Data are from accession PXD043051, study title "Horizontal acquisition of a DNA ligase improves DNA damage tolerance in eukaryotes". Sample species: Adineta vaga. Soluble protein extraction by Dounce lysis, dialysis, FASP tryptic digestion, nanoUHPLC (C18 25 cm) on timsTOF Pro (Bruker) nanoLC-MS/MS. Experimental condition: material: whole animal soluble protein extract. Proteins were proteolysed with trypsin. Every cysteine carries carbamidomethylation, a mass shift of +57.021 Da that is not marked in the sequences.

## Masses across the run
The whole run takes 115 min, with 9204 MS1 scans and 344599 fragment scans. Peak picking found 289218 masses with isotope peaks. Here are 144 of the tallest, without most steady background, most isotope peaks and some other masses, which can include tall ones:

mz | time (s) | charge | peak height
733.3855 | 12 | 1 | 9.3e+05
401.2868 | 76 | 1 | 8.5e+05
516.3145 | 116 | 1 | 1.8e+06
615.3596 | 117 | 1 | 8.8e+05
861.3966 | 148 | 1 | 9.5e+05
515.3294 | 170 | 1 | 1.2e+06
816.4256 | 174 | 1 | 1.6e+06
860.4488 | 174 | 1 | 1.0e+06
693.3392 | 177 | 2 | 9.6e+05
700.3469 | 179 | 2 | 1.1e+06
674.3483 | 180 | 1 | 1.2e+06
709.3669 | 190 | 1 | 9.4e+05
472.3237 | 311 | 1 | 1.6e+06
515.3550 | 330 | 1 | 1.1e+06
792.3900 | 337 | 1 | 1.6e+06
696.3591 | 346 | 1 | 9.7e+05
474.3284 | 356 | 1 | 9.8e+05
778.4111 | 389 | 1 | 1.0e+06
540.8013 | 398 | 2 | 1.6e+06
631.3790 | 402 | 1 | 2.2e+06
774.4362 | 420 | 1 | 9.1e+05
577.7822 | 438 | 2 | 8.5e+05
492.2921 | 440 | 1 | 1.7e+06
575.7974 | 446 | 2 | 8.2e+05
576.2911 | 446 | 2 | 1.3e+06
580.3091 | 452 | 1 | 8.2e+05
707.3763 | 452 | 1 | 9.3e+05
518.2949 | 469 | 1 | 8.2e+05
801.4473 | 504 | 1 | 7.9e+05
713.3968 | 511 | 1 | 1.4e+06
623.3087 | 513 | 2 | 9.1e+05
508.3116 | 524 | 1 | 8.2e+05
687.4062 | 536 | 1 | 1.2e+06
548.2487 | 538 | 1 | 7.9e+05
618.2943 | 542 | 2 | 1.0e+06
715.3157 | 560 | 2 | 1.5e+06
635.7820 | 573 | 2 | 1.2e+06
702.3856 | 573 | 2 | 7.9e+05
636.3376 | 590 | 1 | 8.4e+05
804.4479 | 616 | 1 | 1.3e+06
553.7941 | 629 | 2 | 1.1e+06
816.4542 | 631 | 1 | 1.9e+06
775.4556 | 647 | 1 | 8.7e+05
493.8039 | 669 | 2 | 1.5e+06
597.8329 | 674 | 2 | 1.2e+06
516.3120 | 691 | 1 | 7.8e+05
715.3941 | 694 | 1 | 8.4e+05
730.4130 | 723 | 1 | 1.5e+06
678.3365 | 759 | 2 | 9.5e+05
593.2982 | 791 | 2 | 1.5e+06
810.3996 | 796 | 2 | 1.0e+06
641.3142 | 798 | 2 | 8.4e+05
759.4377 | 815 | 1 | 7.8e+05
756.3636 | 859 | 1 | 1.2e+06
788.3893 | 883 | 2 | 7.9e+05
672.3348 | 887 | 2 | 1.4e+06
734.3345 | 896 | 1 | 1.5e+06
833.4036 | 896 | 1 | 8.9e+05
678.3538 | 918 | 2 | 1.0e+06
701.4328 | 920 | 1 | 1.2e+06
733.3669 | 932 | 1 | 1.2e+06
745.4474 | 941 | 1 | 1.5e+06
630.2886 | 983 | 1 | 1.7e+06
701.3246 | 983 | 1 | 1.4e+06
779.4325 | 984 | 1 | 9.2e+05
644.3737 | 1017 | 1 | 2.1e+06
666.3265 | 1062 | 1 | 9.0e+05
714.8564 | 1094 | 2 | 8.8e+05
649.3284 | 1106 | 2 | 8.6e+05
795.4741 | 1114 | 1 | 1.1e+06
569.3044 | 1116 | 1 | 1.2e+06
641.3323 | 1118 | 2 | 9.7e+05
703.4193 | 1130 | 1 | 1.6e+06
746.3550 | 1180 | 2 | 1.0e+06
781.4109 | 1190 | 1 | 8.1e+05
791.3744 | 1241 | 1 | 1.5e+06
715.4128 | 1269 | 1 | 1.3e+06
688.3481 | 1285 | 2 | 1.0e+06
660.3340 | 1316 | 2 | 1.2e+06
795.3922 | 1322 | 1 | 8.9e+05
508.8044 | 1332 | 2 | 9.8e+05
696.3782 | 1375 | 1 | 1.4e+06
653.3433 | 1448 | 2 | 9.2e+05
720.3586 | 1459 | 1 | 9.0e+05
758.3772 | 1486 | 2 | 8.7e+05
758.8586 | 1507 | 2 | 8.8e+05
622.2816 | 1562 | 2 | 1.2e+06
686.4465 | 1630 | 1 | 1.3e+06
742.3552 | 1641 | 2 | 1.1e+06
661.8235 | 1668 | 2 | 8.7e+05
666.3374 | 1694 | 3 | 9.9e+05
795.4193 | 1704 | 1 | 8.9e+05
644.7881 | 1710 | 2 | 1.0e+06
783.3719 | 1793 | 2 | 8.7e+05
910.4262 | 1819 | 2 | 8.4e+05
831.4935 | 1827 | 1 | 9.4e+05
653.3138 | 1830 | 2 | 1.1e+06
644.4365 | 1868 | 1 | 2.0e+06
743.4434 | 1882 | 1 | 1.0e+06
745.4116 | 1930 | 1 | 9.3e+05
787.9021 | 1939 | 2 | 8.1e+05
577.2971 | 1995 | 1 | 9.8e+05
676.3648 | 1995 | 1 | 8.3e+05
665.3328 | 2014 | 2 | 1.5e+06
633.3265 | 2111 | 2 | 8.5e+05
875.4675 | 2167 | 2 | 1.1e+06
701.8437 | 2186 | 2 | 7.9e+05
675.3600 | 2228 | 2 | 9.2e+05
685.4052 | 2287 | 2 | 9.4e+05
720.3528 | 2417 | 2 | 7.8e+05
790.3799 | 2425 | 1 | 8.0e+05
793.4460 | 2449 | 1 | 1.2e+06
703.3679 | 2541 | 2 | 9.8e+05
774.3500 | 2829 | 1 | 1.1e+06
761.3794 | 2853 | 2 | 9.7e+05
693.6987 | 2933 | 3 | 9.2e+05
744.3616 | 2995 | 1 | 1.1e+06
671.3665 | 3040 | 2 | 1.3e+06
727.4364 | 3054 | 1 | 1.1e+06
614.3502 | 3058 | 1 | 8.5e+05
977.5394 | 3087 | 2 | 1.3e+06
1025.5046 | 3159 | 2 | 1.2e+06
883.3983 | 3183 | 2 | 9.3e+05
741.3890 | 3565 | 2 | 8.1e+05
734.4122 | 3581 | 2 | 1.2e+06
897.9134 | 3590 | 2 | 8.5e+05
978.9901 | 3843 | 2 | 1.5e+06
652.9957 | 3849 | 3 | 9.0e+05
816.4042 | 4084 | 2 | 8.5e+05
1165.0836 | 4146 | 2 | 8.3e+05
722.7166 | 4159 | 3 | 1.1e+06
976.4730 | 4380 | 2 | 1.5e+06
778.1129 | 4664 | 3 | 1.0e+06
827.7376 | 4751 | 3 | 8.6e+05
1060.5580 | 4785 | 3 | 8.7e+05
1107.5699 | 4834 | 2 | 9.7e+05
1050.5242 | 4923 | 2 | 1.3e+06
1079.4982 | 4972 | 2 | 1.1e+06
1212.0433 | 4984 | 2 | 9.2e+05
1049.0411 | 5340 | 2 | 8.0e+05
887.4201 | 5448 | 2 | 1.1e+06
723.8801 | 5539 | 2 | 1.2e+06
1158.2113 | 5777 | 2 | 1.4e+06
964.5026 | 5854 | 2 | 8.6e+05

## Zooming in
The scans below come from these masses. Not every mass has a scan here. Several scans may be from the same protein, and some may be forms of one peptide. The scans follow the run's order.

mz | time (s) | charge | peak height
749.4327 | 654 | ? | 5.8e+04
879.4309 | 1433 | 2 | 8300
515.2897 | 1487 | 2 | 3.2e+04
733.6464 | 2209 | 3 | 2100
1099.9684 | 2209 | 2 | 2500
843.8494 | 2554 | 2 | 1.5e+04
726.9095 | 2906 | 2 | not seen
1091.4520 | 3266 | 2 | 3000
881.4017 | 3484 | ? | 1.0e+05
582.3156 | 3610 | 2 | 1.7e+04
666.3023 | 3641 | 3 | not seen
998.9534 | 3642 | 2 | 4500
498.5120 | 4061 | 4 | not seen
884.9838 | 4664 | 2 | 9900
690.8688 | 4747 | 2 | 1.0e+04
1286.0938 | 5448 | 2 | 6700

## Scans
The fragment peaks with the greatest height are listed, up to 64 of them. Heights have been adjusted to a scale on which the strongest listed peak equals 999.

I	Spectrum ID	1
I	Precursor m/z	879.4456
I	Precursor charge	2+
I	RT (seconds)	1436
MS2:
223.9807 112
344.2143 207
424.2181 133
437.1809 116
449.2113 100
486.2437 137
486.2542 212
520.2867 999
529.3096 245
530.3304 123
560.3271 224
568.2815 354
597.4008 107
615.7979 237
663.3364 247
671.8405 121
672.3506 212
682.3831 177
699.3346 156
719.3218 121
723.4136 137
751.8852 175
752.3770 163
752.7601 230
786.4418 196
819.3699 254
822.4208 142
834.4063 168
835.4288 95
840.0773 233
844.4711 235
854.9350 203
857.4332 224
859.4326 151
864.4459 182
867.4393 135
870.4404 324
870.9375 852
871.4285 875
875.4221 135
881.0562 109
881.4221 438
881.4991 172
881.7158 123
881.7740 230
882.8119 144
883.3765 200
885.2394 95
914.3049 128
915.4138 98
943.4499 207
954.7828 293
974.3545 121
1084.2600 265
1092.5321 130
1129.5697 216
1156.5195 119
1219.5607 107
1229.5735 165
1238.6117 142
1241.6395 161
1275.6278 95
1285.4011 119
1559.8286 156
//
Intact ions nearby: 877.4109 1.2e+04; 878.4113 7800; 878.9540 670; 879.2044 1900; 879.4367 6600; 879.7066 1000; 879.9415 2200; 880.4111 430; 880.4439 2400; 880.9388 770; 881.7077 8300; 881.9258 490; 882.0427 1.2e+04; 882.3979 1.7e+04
Proposed sequence: unidentified

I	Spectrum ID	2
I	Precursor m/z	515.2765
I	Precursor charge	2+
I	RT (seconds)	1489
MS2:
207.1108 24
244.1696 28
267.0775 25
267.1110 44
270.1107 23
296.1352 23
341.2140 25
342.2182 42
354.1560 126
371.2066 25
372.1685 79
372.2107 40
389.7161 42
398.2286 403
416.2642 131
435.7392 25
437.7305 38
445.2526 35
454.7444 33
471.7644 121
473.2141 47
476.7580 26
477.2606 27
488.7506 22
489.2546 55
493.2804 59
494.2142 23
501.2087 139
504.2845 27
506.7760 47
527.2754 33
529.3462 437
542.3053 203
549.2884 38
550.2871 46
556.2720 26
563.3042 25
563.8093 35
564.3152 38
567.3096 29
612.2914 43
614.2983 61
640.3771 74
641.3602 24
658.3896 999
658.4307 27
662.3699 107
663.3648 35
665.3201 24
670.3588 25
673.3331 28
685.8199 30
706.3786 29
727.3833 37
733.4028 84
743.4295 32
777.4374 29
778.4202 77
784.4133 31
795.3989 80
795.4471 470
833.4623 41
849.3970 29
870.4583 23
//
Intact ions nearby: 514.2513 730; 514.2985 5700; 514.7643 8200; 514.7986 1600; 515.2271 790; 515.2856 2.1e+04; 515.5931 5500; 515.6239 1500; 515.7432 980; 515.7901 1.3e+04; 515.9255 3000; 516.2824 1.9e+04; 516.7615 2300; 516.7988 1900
Proposed sequence: SFHELLQR - very high
Source protein: GDP-Man:Man(3)GlcNAc(2)-PP-Dol alpha-1,2-mannosyltransferase (EDS130_LOCUS8018, A0A815EC47, Adineta ricciae)
Labelled peaks: 207.11 = a2+, 267.11 = int(HE), 354.16 = b3-H2O+, 372.17 = b3+, 389.72 = y6-NH3++, 398.23 = y6++, 416.26 = y3+, 471.76 = y7++, 473.21 = a4+, 493.28 = int(HELL), 501.21 = b4+, 529.35 = y4+, 614.30 = b5+, 640.38 = y5-H2O+, 641.36 = y5-NH3+, 658.39 = y5+, 727.38 = b6+, 777.44 = y6-H2O+, 778.42 = y6-NH3+, 795.45 = y6+

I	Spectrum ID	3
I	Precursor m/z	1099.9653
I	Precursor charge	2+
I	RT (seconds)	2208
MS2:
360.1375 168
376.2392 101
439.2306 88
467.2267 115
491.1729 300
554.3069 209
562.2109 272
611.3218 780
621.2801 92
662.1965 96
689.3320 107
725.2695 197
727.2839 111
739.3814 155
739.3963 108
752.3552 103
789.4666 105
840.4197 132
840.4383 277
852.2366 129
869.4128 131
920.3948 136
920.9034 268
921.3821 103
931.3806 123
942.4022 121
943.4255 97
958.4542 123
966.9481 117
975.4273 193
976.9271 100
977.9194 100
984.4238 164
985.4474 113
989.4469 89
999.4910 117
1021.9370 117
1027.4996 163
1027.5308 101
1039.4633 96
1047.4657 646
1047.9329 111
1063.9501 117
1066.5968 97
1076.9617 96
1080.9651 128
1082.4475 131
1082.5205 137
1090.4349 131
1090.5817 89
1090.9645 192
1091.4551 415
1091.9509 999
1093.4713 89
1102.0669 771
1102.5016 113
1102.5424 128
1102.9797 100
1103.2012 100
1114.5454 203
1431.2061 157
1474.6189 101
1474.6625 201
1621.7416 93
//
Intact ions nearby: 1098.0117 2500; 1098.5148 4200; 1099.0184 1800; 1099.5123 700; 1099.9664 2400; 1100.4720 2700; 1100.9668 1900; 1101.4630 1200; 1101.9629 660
Proposed sequence: CAQMAYCNSSWTQGHIER - very high
Source protein: GDP-Man:Man(3)GlcNAc(2)-PP-Dol alpha-1,2-mannosyltransferase (EDS130_LOCUS8018, A0A815EC47, Adineta ricciae)
Labelled peaks: 360.14 = b3+, 491.17 = b4+, 554.31 = y4+, 562.21 = b5+, 611.32 = y5+, 725.27 = b6+, 739.38 = y6+, 840.44 = y7+, 920.39 = y15++, 920.90 = y15++ 13C, 975.43 = y16-H2O++, 984.42 = y16++, 1090.96 = parent-H2O++, 1091.46 = parent-NH3++, 1091.95 = parent-NH3++ 13C, 1474.66 = y12+

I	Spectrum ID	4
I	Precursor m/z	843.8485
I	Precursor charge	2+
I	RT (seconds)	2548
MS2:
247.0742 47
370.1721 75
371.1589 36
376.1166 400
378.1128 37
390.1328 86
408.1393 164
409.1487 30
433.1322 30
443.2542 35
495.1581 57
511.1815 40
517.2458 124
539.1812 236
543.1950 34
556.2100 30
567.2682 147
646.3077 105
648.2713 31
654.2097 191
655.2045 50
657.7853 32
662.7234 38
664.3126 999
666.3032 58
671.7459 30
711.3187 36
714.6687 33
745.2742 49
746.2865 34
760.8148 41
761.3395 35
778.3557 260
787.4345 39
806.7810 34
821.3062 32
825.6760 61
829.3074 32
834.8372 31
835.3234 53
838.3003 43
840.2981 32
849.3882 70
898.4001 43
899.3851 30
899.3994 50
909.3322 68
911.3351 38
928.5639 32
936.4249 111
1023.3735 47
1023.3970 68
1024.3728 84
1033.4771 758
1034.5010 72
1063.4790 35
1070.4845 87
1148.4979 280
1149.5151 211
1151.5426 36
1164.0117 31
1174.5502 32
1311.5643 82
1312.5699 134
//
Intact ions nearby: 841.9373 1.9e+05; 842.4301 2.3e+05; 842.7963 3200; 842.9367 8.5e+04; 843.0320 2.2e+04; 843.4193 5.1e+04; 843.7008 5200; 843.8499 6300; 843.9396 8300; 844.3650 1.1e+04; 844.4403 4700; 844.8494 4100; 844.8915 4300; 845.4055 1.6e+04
Proposed sequence: DMEYDPSANPPCYK - very high
Source protein: DNA-directed RNA polymerase II subunit RPB7 (EDS130_LOCUS2537, A0A814H5D8, Adineta ricciae)
Labelled peaks: 247.07 = b2+, 370.17 = int(PSAN), 371.16 = int(DPSA), 376.12 = b3+, 390.13 = int(EYD-H2O), 408.14 = int(EYD), 517.25 = y9++, 539.18 = b4+, 567.27 = y4+, 654.21 = b5+, 664.31 = y5+, 761.34 = y6-NH3+, 778.36 = y6+, 834.84 = parent-H2O++, 835.32 = parent-NH3++, 838.30 = b7+, 849.39 = y7+, 909.33 = b8+, 936.42 = y8+, 1023.37 = b9+, 1033.48 = y9+, 1148.50 = y10+, 1311.56 = y11+

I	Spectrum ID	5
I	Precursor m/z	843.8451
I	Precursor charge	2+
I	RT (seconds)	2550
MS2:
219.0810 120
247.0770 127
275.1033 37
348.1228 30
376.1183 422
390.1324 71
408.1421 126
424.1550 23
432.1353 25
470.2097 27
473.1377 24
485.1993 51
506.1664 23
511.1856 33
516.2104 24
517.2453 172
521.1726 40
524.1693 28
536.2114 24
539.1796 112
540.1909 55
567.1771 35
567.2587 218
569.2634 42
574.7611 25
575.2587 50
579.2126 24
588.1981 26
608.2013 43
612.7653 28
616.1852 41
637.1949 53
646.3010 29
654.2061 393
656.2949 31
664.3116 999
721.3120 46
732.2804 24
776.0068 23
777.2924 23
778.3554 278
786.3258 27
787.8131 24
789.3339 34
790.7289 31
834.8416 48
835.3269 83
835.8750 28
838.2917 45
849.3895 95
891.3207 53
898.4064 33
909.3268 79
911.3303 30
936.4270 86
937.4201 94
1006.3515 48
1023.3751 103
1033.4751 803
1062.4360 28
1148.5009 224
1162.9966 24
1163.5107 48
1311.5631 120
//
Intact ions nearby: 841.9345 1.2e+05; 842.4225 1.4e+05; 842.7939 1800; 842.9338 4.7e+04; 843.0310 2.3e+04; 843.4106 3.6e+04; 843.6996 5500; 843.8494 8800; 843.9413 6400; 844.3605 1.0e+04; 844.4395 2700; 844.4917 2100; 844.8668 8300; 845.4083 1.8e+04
Same precursor as scan 4 and at about the same time. The peaks in common include that scan's y5+, y6+, y7+, y8+, y9+, y9++, y10+ and y11+.
Proposed sequence: DMEYDPSANPPCYK - very high
Source protein: DNA-directed RNA polymerase II subunit RPB7 (EDS130_LOCUS2537, A0A814H5D8, Adineta ricciae)
Labelled peaks: 219.08 = a2+, 247.08 = b2+, 348.12 = a3+, 376.12 = b3+, 390.13 = int(EYD-H2O), 408.14 = int(EYD), 424.16 = int(MEY), 470.21 = y3+, 511.19 = a4+, 517.25 = y9++, 521.17 = b4-H2O+, 539.18 = b4+, 567.26 = y4+, 574.76 = y10++, 654.21 = b5+, 656.29 = y11++, 664.31 = y5+, 778.36 = y6+, 786.33 = y13++, 834.84 = parent-H2O++, 835.33 = parent-NH3++, 838.29 = b7+, 849.39 = y7+, 891.32 = b8-H2O+, 909.33 = b8+, 936.43 = y8+, 1006.35 = b9-NH3+, 1023.38 = b9+, 1033.48 = y9+, 1148.50 = y10+, 1311.56 = y11+

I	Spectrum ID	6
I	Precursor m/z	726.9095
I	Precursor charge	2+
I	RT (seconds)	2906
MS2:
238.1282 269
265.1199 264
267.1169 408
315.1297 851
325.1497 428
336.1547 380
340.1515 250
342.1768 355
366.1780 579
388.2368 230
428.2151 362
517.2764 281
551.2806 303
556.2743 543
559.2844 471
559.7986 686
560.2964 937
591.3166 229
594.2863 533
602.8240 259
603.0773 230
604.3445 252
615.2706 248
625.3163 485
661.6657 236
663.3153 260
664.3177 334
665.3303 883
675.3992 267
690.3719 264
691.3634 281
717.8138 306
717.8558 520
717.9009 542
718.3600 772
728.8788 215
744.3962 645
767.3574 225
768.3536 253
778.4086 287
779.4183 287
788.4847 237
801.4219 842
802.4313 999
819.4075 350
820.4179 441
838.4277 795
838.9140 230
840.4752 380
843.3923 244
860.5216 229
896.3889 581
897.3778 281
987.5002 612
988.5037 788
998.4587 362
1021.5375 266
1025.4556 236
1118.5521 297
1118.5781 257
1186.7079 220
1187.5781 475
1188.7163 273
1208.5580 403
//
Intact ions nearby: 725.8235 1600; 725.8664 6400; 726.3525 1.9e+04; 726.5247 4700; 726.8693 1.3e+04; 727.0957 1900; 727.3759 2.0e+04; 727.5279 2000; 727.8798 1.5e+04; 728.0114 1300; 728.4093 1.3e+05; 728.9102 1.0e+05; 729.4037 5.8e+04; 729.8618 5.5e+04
Proposed sequence: HEVVEAIVTQVTK - high
Source protein: DNA-directed RNA polymerase II subunit RPB7 (EDS130_LOCUS2537, A0A814H5D8, Adineta ricciae)
Labelled peaks: 366.18 = b3+, 594.29 = b5+, 665.33 = b6+, 675.40 = y6+, 717.90 = parent-H2O++, 778.41 = b7+, 779.42 = b7+ 13C, 788.48 = y7+, 1186.71 = y11+

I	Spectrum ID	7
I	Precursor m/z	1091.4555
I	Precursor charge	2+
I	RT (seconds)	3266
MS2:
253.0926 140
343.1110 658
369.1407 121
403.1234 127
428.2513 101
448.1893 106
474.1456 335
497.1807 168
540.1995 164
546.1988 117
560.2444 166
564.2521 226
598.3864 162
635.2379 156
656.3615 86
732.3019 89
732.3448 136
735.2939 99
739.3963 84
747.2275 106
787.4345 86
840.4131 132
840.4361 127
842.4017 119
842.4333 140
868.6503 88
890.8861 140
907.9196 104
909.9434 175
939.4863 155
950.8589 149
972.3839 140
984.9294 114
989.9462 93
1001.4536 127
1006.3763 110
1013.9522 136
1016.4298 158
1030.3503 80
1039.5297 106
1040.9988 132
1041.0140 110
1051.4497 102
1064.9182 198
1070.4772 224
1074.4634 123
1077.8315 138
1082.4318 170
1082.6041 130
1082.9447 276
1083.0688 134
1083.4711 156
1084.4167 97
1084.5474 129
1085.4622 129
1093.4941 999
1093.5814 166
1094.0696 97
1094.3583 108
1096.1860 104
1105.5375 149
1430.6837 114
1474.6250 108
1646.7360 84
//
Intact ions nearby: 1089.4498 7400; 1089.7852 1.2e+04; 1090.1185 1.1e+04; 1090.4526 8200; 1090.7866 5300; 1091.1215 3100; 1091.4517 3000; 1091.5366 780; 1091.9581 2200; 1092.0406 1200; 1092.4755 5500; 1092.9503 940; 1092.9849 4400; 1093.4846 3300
Proposed sequence: CAQ(-nh3)MAYCNSSWTQGHIER - low
Source protein: GDP-Man:Man(3)GlcNAc(2)-PP-Dol alpha-1,2-mannosyltransferase (EDS130_LOCUS8018, A0A815EC47, Adineta ricciae), if the peptide is right
Labelled peaks: 343.11 = b3+, 474.15 = b4+, 739.40 = y6+, 840.44 = y7+, 1082.43 = parent-H2O++, 1082.94 = parent-NH3++, 1474.63 = y12+

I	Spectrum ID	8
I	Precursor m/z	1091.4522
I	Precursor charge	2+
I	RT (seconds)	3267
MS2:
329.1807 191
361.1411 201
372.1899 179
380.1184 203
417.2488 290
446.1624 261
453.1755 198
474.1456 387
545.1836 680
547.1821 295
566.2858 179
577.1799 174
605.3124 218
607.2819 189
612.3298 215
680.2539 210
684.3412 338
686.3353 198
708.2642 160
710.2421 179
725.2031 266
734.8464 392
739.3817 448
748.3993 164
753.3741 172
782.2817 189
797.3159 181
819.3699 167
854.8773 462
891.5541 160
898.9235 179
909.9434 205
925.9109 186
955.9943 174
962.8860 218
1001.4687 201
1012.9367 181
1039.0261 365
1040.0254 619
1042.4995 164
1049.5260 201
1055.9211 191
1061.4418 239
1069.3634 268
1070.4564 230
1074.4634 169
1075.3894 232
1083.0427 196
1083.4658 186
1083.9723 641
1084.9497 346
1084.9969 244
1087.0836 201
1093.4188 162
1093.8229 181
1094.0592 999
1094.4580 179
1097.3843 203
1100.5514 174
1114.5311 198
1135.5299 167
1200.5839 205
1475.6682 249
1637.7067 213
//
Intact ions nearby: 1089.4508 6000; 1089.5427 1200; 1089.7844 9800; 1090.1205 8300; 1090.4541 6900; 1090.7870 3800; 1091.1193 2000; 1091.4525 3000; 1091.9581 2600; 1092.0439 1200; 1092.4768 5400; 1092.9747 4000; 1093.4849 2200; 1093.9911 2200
Proposed sequence: CAQ(-nh3)MAYCNSSWTQGHIER - low
Source protein: GDP-Man:Man(3)GlcNAc(2)-PP-Dol alpha-1,2-mannosyltransferase (EDS130_LOCUS8018, A0A815EC47, Adineta ricciae), if the peptide is right
Labelled peaks: 417.25 = y3+, 474.15 = b4+, 545.18 = b5+, 739.38 = y6+, 819.37 = y13++, 854.88 = y14++, 1069.36 = b9+, 1200.58 = y10+, 1637.71 = y13+

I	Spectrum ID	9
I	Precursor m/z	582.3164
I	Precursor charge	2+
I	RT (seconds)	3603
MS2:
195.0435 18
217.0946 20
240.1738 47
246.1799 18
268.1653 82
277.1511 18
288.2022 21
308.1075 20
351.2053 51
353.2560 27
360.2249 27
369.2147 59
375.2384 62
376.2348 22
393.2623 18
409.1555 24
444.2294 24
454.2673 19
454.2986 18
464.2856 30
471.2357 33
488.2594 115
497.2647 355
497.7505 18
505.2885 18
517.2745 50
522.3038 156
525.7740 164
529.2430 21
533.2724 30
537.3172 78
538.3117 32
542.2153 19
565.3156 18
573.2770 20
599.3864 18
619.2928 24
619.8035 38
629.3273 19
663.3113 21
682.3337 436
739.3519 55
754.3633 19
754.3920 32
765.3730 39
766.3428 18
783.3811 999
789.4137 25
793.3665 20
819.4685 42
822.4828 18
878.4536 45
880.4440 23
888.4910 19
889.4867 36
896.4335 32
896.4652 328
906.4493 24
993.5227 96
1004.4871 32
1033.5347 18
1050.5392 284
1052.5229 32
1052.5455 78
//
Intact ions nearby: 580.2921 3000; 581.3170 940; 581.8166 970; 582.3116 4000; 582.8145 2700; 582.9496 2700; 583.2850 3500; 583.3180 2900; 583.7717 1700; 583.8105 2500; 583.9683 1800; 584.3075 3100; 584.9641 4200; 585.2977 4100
Proposed sequence: IGPLTCFISR - very high
Source protein: DNA-directed RNA polymerase II subunit RPB7 (EDS130_LOCUS2537, A0A814H5D8, Adineta ricciae)
Labelled peaks: 240.17 = a3+, 268.17 = b3+, 308.11 = int(CF), 369.21 = int(GPLT), 375.24 = y3+, 409.16 = int(TCF), 464.29 = b5-H2O+, 488.26 = y8-H2O++, 497.26 = y8++, 522.30 = y4+, 525.77 = y9++, 619.29 = int(PLTCF), 682.33 = y5+, 765.37 = y6-H2O+, 783.38 = y6+, 878.45 = y7-H2O+, 896.47 = y7+, 993.52 = y8+, 1050.54 = y9+

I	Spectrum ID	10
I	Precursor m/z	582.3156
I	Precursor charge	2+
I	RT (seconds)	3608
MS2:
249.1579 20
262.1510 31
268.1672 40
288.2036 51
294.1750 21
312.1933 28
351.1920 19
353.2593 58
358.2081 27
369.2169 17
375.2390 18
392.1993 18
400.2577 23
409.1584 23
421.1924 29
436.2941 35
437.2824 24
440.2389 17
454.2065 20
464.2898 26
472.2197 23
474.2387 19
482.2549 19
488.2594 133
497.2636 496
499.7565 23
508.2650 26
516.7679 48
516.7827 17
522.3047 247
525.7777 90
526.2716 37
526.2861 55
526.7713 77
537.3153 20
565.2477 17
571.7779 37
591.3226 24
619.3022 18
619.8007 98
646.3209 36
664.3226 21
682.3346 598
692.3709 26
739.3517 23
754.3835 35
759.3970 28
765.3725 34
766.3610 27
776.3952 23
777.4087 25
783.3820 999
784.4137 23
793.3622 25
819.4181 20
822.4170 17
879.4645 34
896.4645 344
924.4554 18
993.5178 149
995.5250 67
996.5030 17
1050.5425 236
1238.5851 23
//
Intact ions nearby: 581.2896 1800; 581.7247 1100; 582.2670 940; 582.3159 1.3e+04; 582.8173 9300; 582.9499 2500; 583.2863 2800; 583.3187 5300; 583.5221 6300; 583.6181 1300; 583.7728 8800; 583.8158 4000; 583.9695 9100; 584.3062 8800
The same precursor as scan 9 and at about the same time. The peaks in common include that scan's y4+, y5+, y6+, y7+, y8+, y8++, y9+ and y9++.
Proposed sequence: IGPLTCFISR - very high
Source protein: DNA-directed RNA polymerase II subunit RPB7 (EDS130_LOCUS2537, A0A814H5D8, Adineta ricciae)
Labelled peaks: 262.15 = y2+, 268.17 = b3+, 312.19 = int(PLT), 358.21 = y3-NH3+, 369.22 = int(GPLT), 375.24 = y3+, 392.20 = y6++, 421.19 = int(CFI), 464.29 = b5-H2O+, 472.22 = int(PLTC), 488.26 = y8-H2O++, 497.26 = y8++, 516.77 = y9-H2O++, 522.30 = y4+, 525.78 = y9++, 664.32 = y5-H2O+, 682.33 = y5+, 765.37 = y6-H2O+, 766.36 = y6-NH3+, 783.38 = y6+, 896.46 = y7+, 993.52 = y8+, 1050.54 = y9+

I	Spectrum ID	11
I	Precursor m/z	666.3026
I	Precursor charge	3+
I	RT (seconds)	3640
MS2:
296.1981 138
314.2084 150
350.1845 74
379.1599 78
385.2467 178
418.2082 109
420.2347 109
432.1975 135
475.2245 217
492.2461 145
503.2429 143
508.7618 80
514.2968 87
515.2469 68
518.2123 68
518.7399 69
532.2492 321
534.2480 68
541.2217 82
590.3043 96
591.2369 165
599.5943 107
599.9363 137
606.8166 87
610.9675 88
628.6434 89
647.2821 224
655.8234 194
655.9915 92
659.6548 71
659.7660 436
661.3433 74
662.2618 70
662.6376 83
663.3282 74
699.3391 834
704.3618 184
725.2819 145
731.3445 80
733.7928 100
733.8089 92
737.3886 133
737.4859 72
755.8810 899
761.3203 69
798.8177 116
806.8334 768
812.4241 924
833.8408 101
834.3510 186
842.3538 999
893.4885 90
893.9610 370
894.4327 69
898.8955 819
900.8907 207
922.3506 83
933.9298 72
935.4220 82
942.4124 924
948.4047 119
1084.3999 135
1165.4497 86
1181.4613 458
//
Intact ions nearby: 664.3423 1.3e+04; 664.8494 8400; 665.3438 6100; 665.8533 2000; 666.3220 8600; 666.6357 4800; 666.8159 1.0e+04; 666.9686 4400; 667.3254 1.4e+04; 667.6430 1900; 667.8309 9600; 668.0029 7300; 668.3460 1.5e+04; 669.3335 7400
Proposed sequence: LSIAFFHPYCNDGGGGER - very high
Source protein: GDP-Man:Man(3)GlcNAc(2)-PP-Dol alpha-1,2-mannosyltransferase (EDS130_LOCUS8018, A0A815EC47, Adineta ricciae)
Labelled peaks: 296.20 = b3-H2O+, 314.21 = b3+, 385.25 = b4+, 418.21 = y4+, 475.22 = y5+, 503.24 = int(AFFH), 514.30 = b5-H2O+, 532.25 = y6+, 591.24 = y11++, 647.28 = y7+, 659.77 = y12++, 761.32 = y8+, 806.83 = y14++, 833.84 = y15-NH3++, 842.35 = y15++, 898.90 = y16++, 942.41 = y17++, 1181.46 = y11+

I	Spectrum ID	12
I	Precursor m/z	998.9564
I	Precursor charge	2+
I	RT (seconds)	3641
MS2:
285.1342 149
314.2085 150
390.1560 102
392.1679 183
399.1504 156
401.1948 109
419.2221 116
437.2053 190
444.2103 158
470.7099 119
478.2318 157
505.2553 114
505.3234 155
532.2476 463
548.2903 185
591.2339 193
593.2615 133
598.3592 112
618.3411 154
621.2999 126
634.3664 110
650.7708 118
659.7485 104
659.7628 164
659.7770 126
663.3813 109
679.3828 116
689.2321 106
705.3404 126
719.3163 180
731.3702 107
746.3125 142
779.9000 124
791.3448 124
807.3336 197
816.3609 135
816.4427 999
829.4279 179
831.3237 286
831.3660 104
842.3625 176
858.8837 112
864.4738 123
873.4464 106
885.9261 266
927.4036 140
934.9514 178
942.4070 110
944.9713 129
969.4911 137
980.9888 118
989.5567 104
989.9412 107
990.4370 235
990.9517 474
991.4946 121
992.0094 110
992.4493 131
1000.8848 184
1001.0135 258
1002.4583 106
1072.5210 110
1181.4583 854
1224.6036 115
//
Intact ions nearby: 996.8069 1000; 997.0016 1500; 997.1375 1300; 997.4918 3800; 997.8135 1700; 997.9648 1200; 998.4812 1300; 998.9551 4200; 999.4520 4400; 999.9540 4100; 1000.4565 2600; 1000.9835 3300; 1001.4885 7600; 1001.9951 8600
The same neutral mass as scan 11, in a different charge state and at about the same time. Shared peaks include that scan's b3+, y6+, y11+, y11++, y12++, y15++ and y17++.
Proposed sequence: LSIAFFHPYCNDGGGGER - high
Source protein: GDP-Man:Man(3)GlcNAc(2)-PP-Dol alpha-1,2-mannosyltransferase (EDS130_LOCUS8018, A0A815EC47, Adineta ricciae)
Labelled peaks: 314.21 = b3+, 532.25 = y6+, 591.23 = y11++, 650.77 = y12-H2O++, 659.76 = y12++, 679.38 = b6+, 816.44 = b7+, 842.36 = y15++, 942.41 = y17++, 989.94 = parent-H2O++, 990.44 = parent-NH3++, 1181.46 = y11+

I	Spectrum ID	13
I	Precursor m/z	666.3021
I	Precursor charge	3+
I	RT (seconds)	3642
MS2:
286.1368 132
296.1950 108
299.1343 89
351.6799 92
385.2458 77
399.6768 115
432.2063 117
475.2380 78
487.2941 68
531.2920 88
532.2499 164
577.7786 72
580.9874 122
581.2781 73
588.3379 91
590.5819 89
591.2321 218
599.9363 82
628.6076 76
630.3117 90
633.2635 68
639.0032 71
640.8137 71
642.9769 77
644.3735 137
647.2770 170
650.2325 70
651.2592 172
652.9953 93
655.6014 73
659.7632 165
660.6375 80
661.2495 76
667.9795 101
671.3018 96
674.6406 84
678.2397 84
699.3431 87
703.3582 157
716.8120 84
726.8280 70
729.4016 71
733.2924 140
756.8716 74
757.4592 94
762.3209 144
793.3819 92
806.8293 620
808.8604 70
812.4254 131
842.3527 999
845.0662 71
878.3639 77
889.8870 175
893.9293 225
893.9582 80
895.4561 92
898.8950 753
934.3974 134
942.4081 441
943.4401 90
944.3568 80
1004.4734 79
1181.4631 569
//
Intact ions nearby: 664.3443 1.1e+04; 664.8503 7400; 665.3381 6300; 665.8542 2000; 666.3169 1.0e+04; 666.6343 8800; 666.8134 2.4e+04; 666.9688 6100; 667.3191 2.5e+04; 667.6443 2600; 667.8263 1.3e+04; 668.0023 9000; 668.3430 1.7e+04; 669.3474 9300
The same precursor as scan 11 and at about the same time. The peaks in common include scan 11's y7+, y11+, y11++, y12++, y14++, y15++, y16++ and y17++.
Proposed sequence: LSIAFFHPYCNDGGGGER - very high
Source protein: GDP-Man:Man(3)GlcNAc(2)-PP-Dol alpha-1,2-mannosyltransferase (EDS130_LOCUS8018, A0A815EC47, Adineta ricciae)
Labelled peaks: 296.20 = b3-H2O+, 385.25 = b4+, 432.21 = int(FFH), 532.25 = y6+, 591.23 = y11++, 628.61 = y17+++, 647.28 = y7+, 651.26 = y12-NH3++, 659.76 = y12++, 660.64 = parent-NH3+++, 733.29 = y13++, 806.83 = y14++, 842.35 = y15++, 889.89 = y16-H2O++, 898.90 = y16++, 942.41 = y17++, 1181.46 = y11+

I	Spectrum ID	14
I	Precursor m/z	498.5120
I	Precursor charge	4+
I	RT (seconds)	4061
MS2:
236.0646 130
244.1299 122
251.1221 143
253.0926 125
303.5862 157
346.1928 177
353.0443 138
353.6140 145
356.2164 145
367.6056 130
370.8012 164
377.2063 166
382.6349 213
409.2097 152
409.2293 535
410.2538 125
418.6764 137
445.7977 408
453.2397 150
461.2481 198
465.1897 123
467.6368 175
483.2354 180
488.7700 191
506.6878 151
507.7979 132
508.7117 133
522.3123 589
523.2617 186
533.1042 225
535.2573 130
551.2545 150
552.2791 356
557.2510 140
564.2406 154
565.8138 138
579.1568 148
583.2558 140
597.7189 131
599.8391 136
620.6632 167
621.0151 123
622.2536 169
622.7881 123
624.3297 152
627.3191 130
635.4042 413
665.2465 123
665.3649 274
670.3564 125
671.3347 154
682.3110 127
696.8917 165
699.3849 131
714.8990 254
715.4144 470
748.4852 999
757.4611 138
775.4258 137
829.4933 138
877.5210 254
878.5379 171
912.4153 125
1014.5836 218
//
Proposed sequence: MFFHVSLDHEILLHPR - very high
Source protein: DNA-directed RNA polymerase II subunit RPB7 (EDS130_LOCUS2537, A0A814H5D8, Adineta ricciae)
Labelled peaks: 251.12 = a2+, 356.22 = int(EIL), 377.21 = y9+++, 409.23 = y3+, 507.80 = y8++, 522.31 = y4+, 620.66 = y15+++, 635.40 = y5+, 665.36 = y11++, 714.90 = y12++, 748.49 = y6+, 877.52 = y7+, 1014.58 = y8+

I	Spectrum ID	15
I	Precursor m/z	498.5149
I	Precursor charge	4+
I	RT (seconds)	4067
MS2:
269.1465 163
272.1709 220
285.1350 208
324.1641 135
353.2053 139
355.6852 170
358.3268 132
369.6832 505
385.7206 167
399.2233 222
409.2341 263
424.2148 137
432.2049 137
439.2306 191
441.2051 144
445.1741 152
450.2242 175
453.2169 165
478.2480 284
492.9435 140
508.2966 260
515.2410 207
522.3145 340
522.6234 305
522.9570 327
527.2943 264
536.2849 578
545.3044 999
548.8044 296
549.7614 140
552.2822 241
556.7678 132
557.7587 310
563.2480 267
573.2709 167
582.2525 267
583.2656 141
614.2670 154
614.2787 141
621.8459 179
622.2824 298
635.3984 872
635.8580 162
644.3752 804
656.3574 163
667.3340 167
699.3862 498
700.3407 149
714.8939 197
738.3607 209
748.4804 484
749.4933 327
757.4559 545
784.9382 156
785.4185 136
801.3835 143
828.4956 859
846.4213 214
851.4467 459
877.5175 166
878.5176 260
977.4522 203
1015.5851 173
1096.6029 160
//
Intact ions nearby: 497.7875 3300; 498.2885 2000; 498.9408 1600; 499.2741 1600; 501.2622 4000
The same precursor as scan 14 and at about the same time. The peaks in common include scan 14's y3+, y4+, y5+, y6+, y7+ and y12++.
Proposed sequence: MFFHVSLDHEILLHPR - very high
Source protein: DNA-directed RNA polymerase II subunit RPB7 (EDS130_LOCUS2537, A0A814H5D8, Adineta ricciae)
Labelled peaks: 272.17 = y2+, 324.16 = int(HVS), 409.23 = y3+, 432.20 = int(FFH), 522.31 = y4+, 522.62 = y13+++, 522.96 = y13+++ 13C, 557.76 = b9++, 563.25 = b4+, 621.85 = y10++, 622.28 = b10++, 635.40 = y5+, 656.36 = y11-H2O++, 714.89 = y12++, 748.48 = y6+, 851.45 = b14-H2O++, 877.52 = y7+, 977.45 = b8+

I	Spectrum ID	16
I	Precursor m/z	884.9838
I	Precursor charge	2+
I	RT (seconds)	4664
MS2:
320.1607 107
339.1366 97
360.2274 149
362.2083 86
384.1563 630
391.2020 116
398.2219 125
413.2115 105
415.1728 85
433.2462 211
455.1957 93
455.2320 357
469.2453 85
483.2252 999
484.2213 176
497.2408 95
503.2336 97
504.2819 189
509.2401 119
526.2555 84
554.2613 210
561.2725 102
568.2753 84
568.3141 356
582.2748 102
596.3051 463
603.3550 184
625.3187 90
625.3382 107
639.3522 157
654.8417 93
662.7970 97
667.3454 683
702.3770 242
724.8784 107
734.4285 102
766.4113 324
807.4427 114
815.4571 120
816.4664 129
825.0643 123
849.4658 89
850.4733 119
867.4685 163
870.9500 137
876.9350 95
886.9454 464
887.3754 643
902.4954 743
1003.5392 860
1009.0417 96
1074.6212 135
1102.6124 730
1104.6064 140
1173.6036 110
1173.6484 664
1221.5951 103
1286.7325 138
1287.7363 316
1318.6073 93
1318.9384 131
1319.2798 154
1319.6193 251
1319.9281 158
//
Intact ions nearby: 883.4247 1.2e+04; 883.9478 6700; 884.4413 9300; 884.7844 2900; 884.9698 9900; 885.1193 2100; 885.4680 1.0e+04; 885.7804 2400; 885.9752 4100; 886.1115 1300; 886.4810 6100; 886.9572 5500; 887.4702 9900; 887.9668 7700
Proposed sequence: YGYVIAVTSLDNIGVGK - very high
Source protein: a variant or close relative of DNA-directed RNA polymerase II subunit RPB7 (EDS130_LOCUS2537, A0A814H5D8, Adineta ricciae)
Labelled peaks: 320.16 = int(GYV), 360.23 = y4+, 384.16 = b3+, 433.25 = int(GYVI), 455.23 = a4+, 483.23 = b4+, 568.31 = a5+, 596.31 = b5+, 639.35 = a6+, 667.35 = b6+, 702.38 = y7+, 766.41 = b7+, 815.46 = y8+, 867.47 = b8+, 902.50 = y9+, 1003.54 = y10+, 1102.61 = y11+, 1173.65 = y12+, 1286.73 = y13+

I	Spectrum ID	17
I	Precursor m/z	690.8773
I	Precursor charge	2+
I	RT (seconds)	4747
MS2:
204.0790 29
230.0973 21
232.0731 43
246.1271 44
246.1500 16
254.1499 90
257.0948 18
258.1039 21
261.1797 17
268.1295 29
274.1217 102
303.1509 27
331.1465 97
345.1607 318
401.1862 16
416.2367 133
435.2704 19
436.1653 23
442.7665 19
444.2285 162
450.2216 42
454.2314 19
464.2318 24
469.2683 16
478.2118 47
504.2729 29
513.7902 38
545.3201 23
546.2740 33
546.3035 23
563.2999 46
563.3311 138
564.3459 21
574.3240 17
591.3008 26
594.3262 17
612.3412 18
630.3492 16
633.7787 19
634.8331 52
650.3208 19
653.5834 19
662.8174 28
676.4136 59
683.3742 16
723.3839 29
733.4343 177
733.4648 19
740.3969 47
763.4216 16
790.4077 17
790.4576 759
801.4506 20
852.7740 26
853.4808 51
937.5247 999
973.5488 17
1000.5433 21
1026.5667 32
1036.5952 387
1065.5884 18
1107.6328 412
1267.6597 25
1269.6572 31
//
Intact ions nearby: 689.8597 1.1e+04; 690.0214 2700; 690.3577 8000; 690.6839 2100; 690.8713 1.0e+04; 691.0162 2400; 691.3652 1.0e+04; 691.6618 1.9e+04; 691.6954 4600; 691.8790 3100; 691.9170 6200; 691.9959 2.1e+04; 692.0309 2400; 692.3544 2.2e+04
Proposed sequence: LCAVFGGIQFLR - very high
Source protein: Rab proteins geranylgeranyltransferase component A (EDS130_LOCUS551, A0A814QVS6, Adineta ricciae)
Labelled peaks: 204.08 = int(CA-CO), 232.07 = int(CA), 246.13 = a2+, 274.12 = b2+, 331.15 = int(CAV), 345.16 = b3+, 435.27 = y3+, 444.23 = b4+, 469.27 = y8++, 478.21 = int(CAVF), 545.32 = y4-H2O+, 546.30 = y4-NH3+, 563.30 = a5+, 563.33 = y4+, 591.30 = b5+, 676.41 = y5+, 733.43 = y6+, 790.46 = y7+, 937.52 = y8+, 1036.60 = y9+, 1107.63 = y10+, 1267.66 = y11+

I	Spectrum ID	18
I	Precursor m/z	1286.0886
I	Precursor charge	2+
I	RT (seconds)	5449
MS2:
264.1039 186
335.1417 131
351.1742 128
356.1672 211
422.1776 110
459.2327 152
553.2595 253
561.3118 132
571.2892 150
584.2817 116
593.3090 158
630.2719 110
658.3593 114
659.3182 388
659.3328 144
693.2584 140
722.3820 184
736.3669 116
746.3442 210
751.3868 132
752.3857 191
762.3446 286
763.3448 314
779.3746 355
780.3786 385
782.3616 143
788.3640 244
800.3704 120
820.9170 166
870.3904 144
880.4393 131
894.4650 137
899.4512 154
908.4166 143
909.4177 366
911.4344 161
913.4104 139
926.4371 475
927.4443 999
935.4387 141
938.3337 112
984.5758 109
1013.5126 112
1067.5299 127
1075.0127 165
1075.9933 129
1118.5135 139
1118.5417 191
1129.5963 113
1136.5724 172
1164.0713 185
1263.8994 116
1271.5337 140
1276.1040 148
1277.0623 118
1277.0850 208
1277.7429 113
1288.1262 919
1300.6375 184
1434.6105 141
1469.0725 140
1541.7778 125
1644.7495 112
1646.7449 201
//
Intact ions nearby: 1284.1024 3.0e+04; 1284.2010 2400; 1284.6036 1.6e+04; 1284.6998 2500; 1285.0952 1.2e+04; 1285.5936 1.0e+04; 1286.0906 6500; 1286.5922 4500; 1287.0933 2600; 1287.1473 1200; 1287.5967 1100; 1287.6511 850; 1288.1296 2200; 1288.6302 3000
Proposed sequence: YGNSPFLFPLYGN(deam)GEMTQAFCR with an M+1 precursor - moderate
Source protein: Rab proteins geranylgeranyltransferase component A (EDS130_LOCUS551, A0A814QVS6, Adineta ricciae), if the peptide is right
Labelled peaks: 335.14 = b3+, 422.18 = b4+, 553.26 = y4+, 751.39 = a7+, 752.39 = a7+ 13C, 762.34 = b7-NH3+, 763.34 = b7-NH3+ 13C, 779.37 = b7+, 780.38 = b7+ 13C, 782.36 = y6+, 908.42 = b8-H2O+, 909.42 = b8-NH3+, 913.41 = y7+, 926.44 = b8+, 927.44 = b8+ 13C, 1075.01 = y18++, 1118.51 = y19++, 1136.57 = b10+, 1271.53 = y11+, 1277.06 = parent-NH3++, 1434.61 = y12+, 1644.75 = y14+

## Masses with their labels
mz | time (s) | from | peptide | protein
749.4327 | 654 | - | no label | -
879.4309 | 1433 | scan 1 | no label | -
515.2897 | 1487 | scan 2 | SFHELLQR | GDP-Man:Man(3)GlcNAc(2)-PP-Dol alpha-1,2-mannosyltransferase (A0A815EC47)
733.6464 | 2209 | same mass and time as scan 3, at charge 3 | CAQMAYCNSSWTQGHIER | GDP-Man:Man(3)GlcNAc(2)-PP-Dol alpha-1,2-mannosyltransferase (A0A815EC47)
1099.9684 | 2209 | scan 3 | CAQMAYCNSSWTQGHIER | GDP-Man:Man(3)GlcNAc(2)-PP-Dol alpha-1,2-mannosyltransferase (A0A815EC47)
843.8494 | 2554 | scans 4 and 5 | DMEYDPSANPPCYK | DNA-directed RNA polymerase II subunit RPB7 (A0A814H5D8)
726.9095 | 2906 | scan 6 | HEVVEAIVTQVTK | DNA-directed RNA polymerase II subunit RPB7 (A0A814H5D8)
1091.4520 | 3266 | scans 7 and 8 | CAQ(-nh3)MAYCNSSWTQGHIER (only a guess) | GDP-Man:Man(3)GlcNAc(2)-PP-Dol alpha-1,2-mannosyltransferase (A0A815EC47), if the peptide is right
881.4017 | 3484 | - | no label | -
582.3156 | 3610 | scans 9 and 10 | IGPLTCFISR | DNA-directed RNA polymerase II subunit RPB7 (A0A814H5D8)
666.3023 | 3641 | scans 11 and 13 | LSIAFFHPYCNDGGGGER | GDP-Man:Man(3)GlcNAc(2)-PP-Dol alpha-1,2-mannosyltransferase (A0A815EC47)
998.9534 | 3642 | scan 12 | LSIAFFHPYCNDGGGGER | GDP-Man:Man(3)GlcNAc(2)-PP-Dol alpha-1,2-mannosyltransferase (A0A815EC47)
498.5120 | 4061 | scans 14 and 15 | MFFHVSLDHEILLHPR | DNA-directed RNA polymerase II subunit RPB7 (A0A814H5D8)
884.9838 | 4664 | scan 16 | YGYVIAVTSLDNIGVGK | a variant or close relative of DNA-directed RNA polymerase II subunit RPB7 (A0A814H5D8)
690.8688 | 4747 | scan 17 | LCAVFGGIQFLR | Rab proteins geranylgeranyltransferase component A (A0A814QVS6)
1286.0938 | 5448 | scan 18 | YGNSPFLFPLYGN(deam)GEMTQAFCR with an M+1 precursor (uncertain) | Rab proteins geranylgeranyltransferase component A (A0A814QVS6), if the peptide is right

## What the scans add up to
- Scans 2, 3, 11, 12 and 13: 3 peptides of GDP-Man:Man(3)GlcNAc(2)-PP-Dol alpha-1,2-mannosyltransferase (EDS130_LOCUS8018, A0A815EC47, Adineta ricciae). These scans cover residues 85-102, 276-293 and 348-355 of its 517 residues. Scans 7 and 8 may belong here too.
- Scans 4, 5, 6, 9, 10, 14, 15 and 16: 5 peptides of DNA-directed RNA polymerase II subunit RPB7 (EDS130_LOCUS2537, A0A814H5D8, Adineta ricciae) or of its close relatives.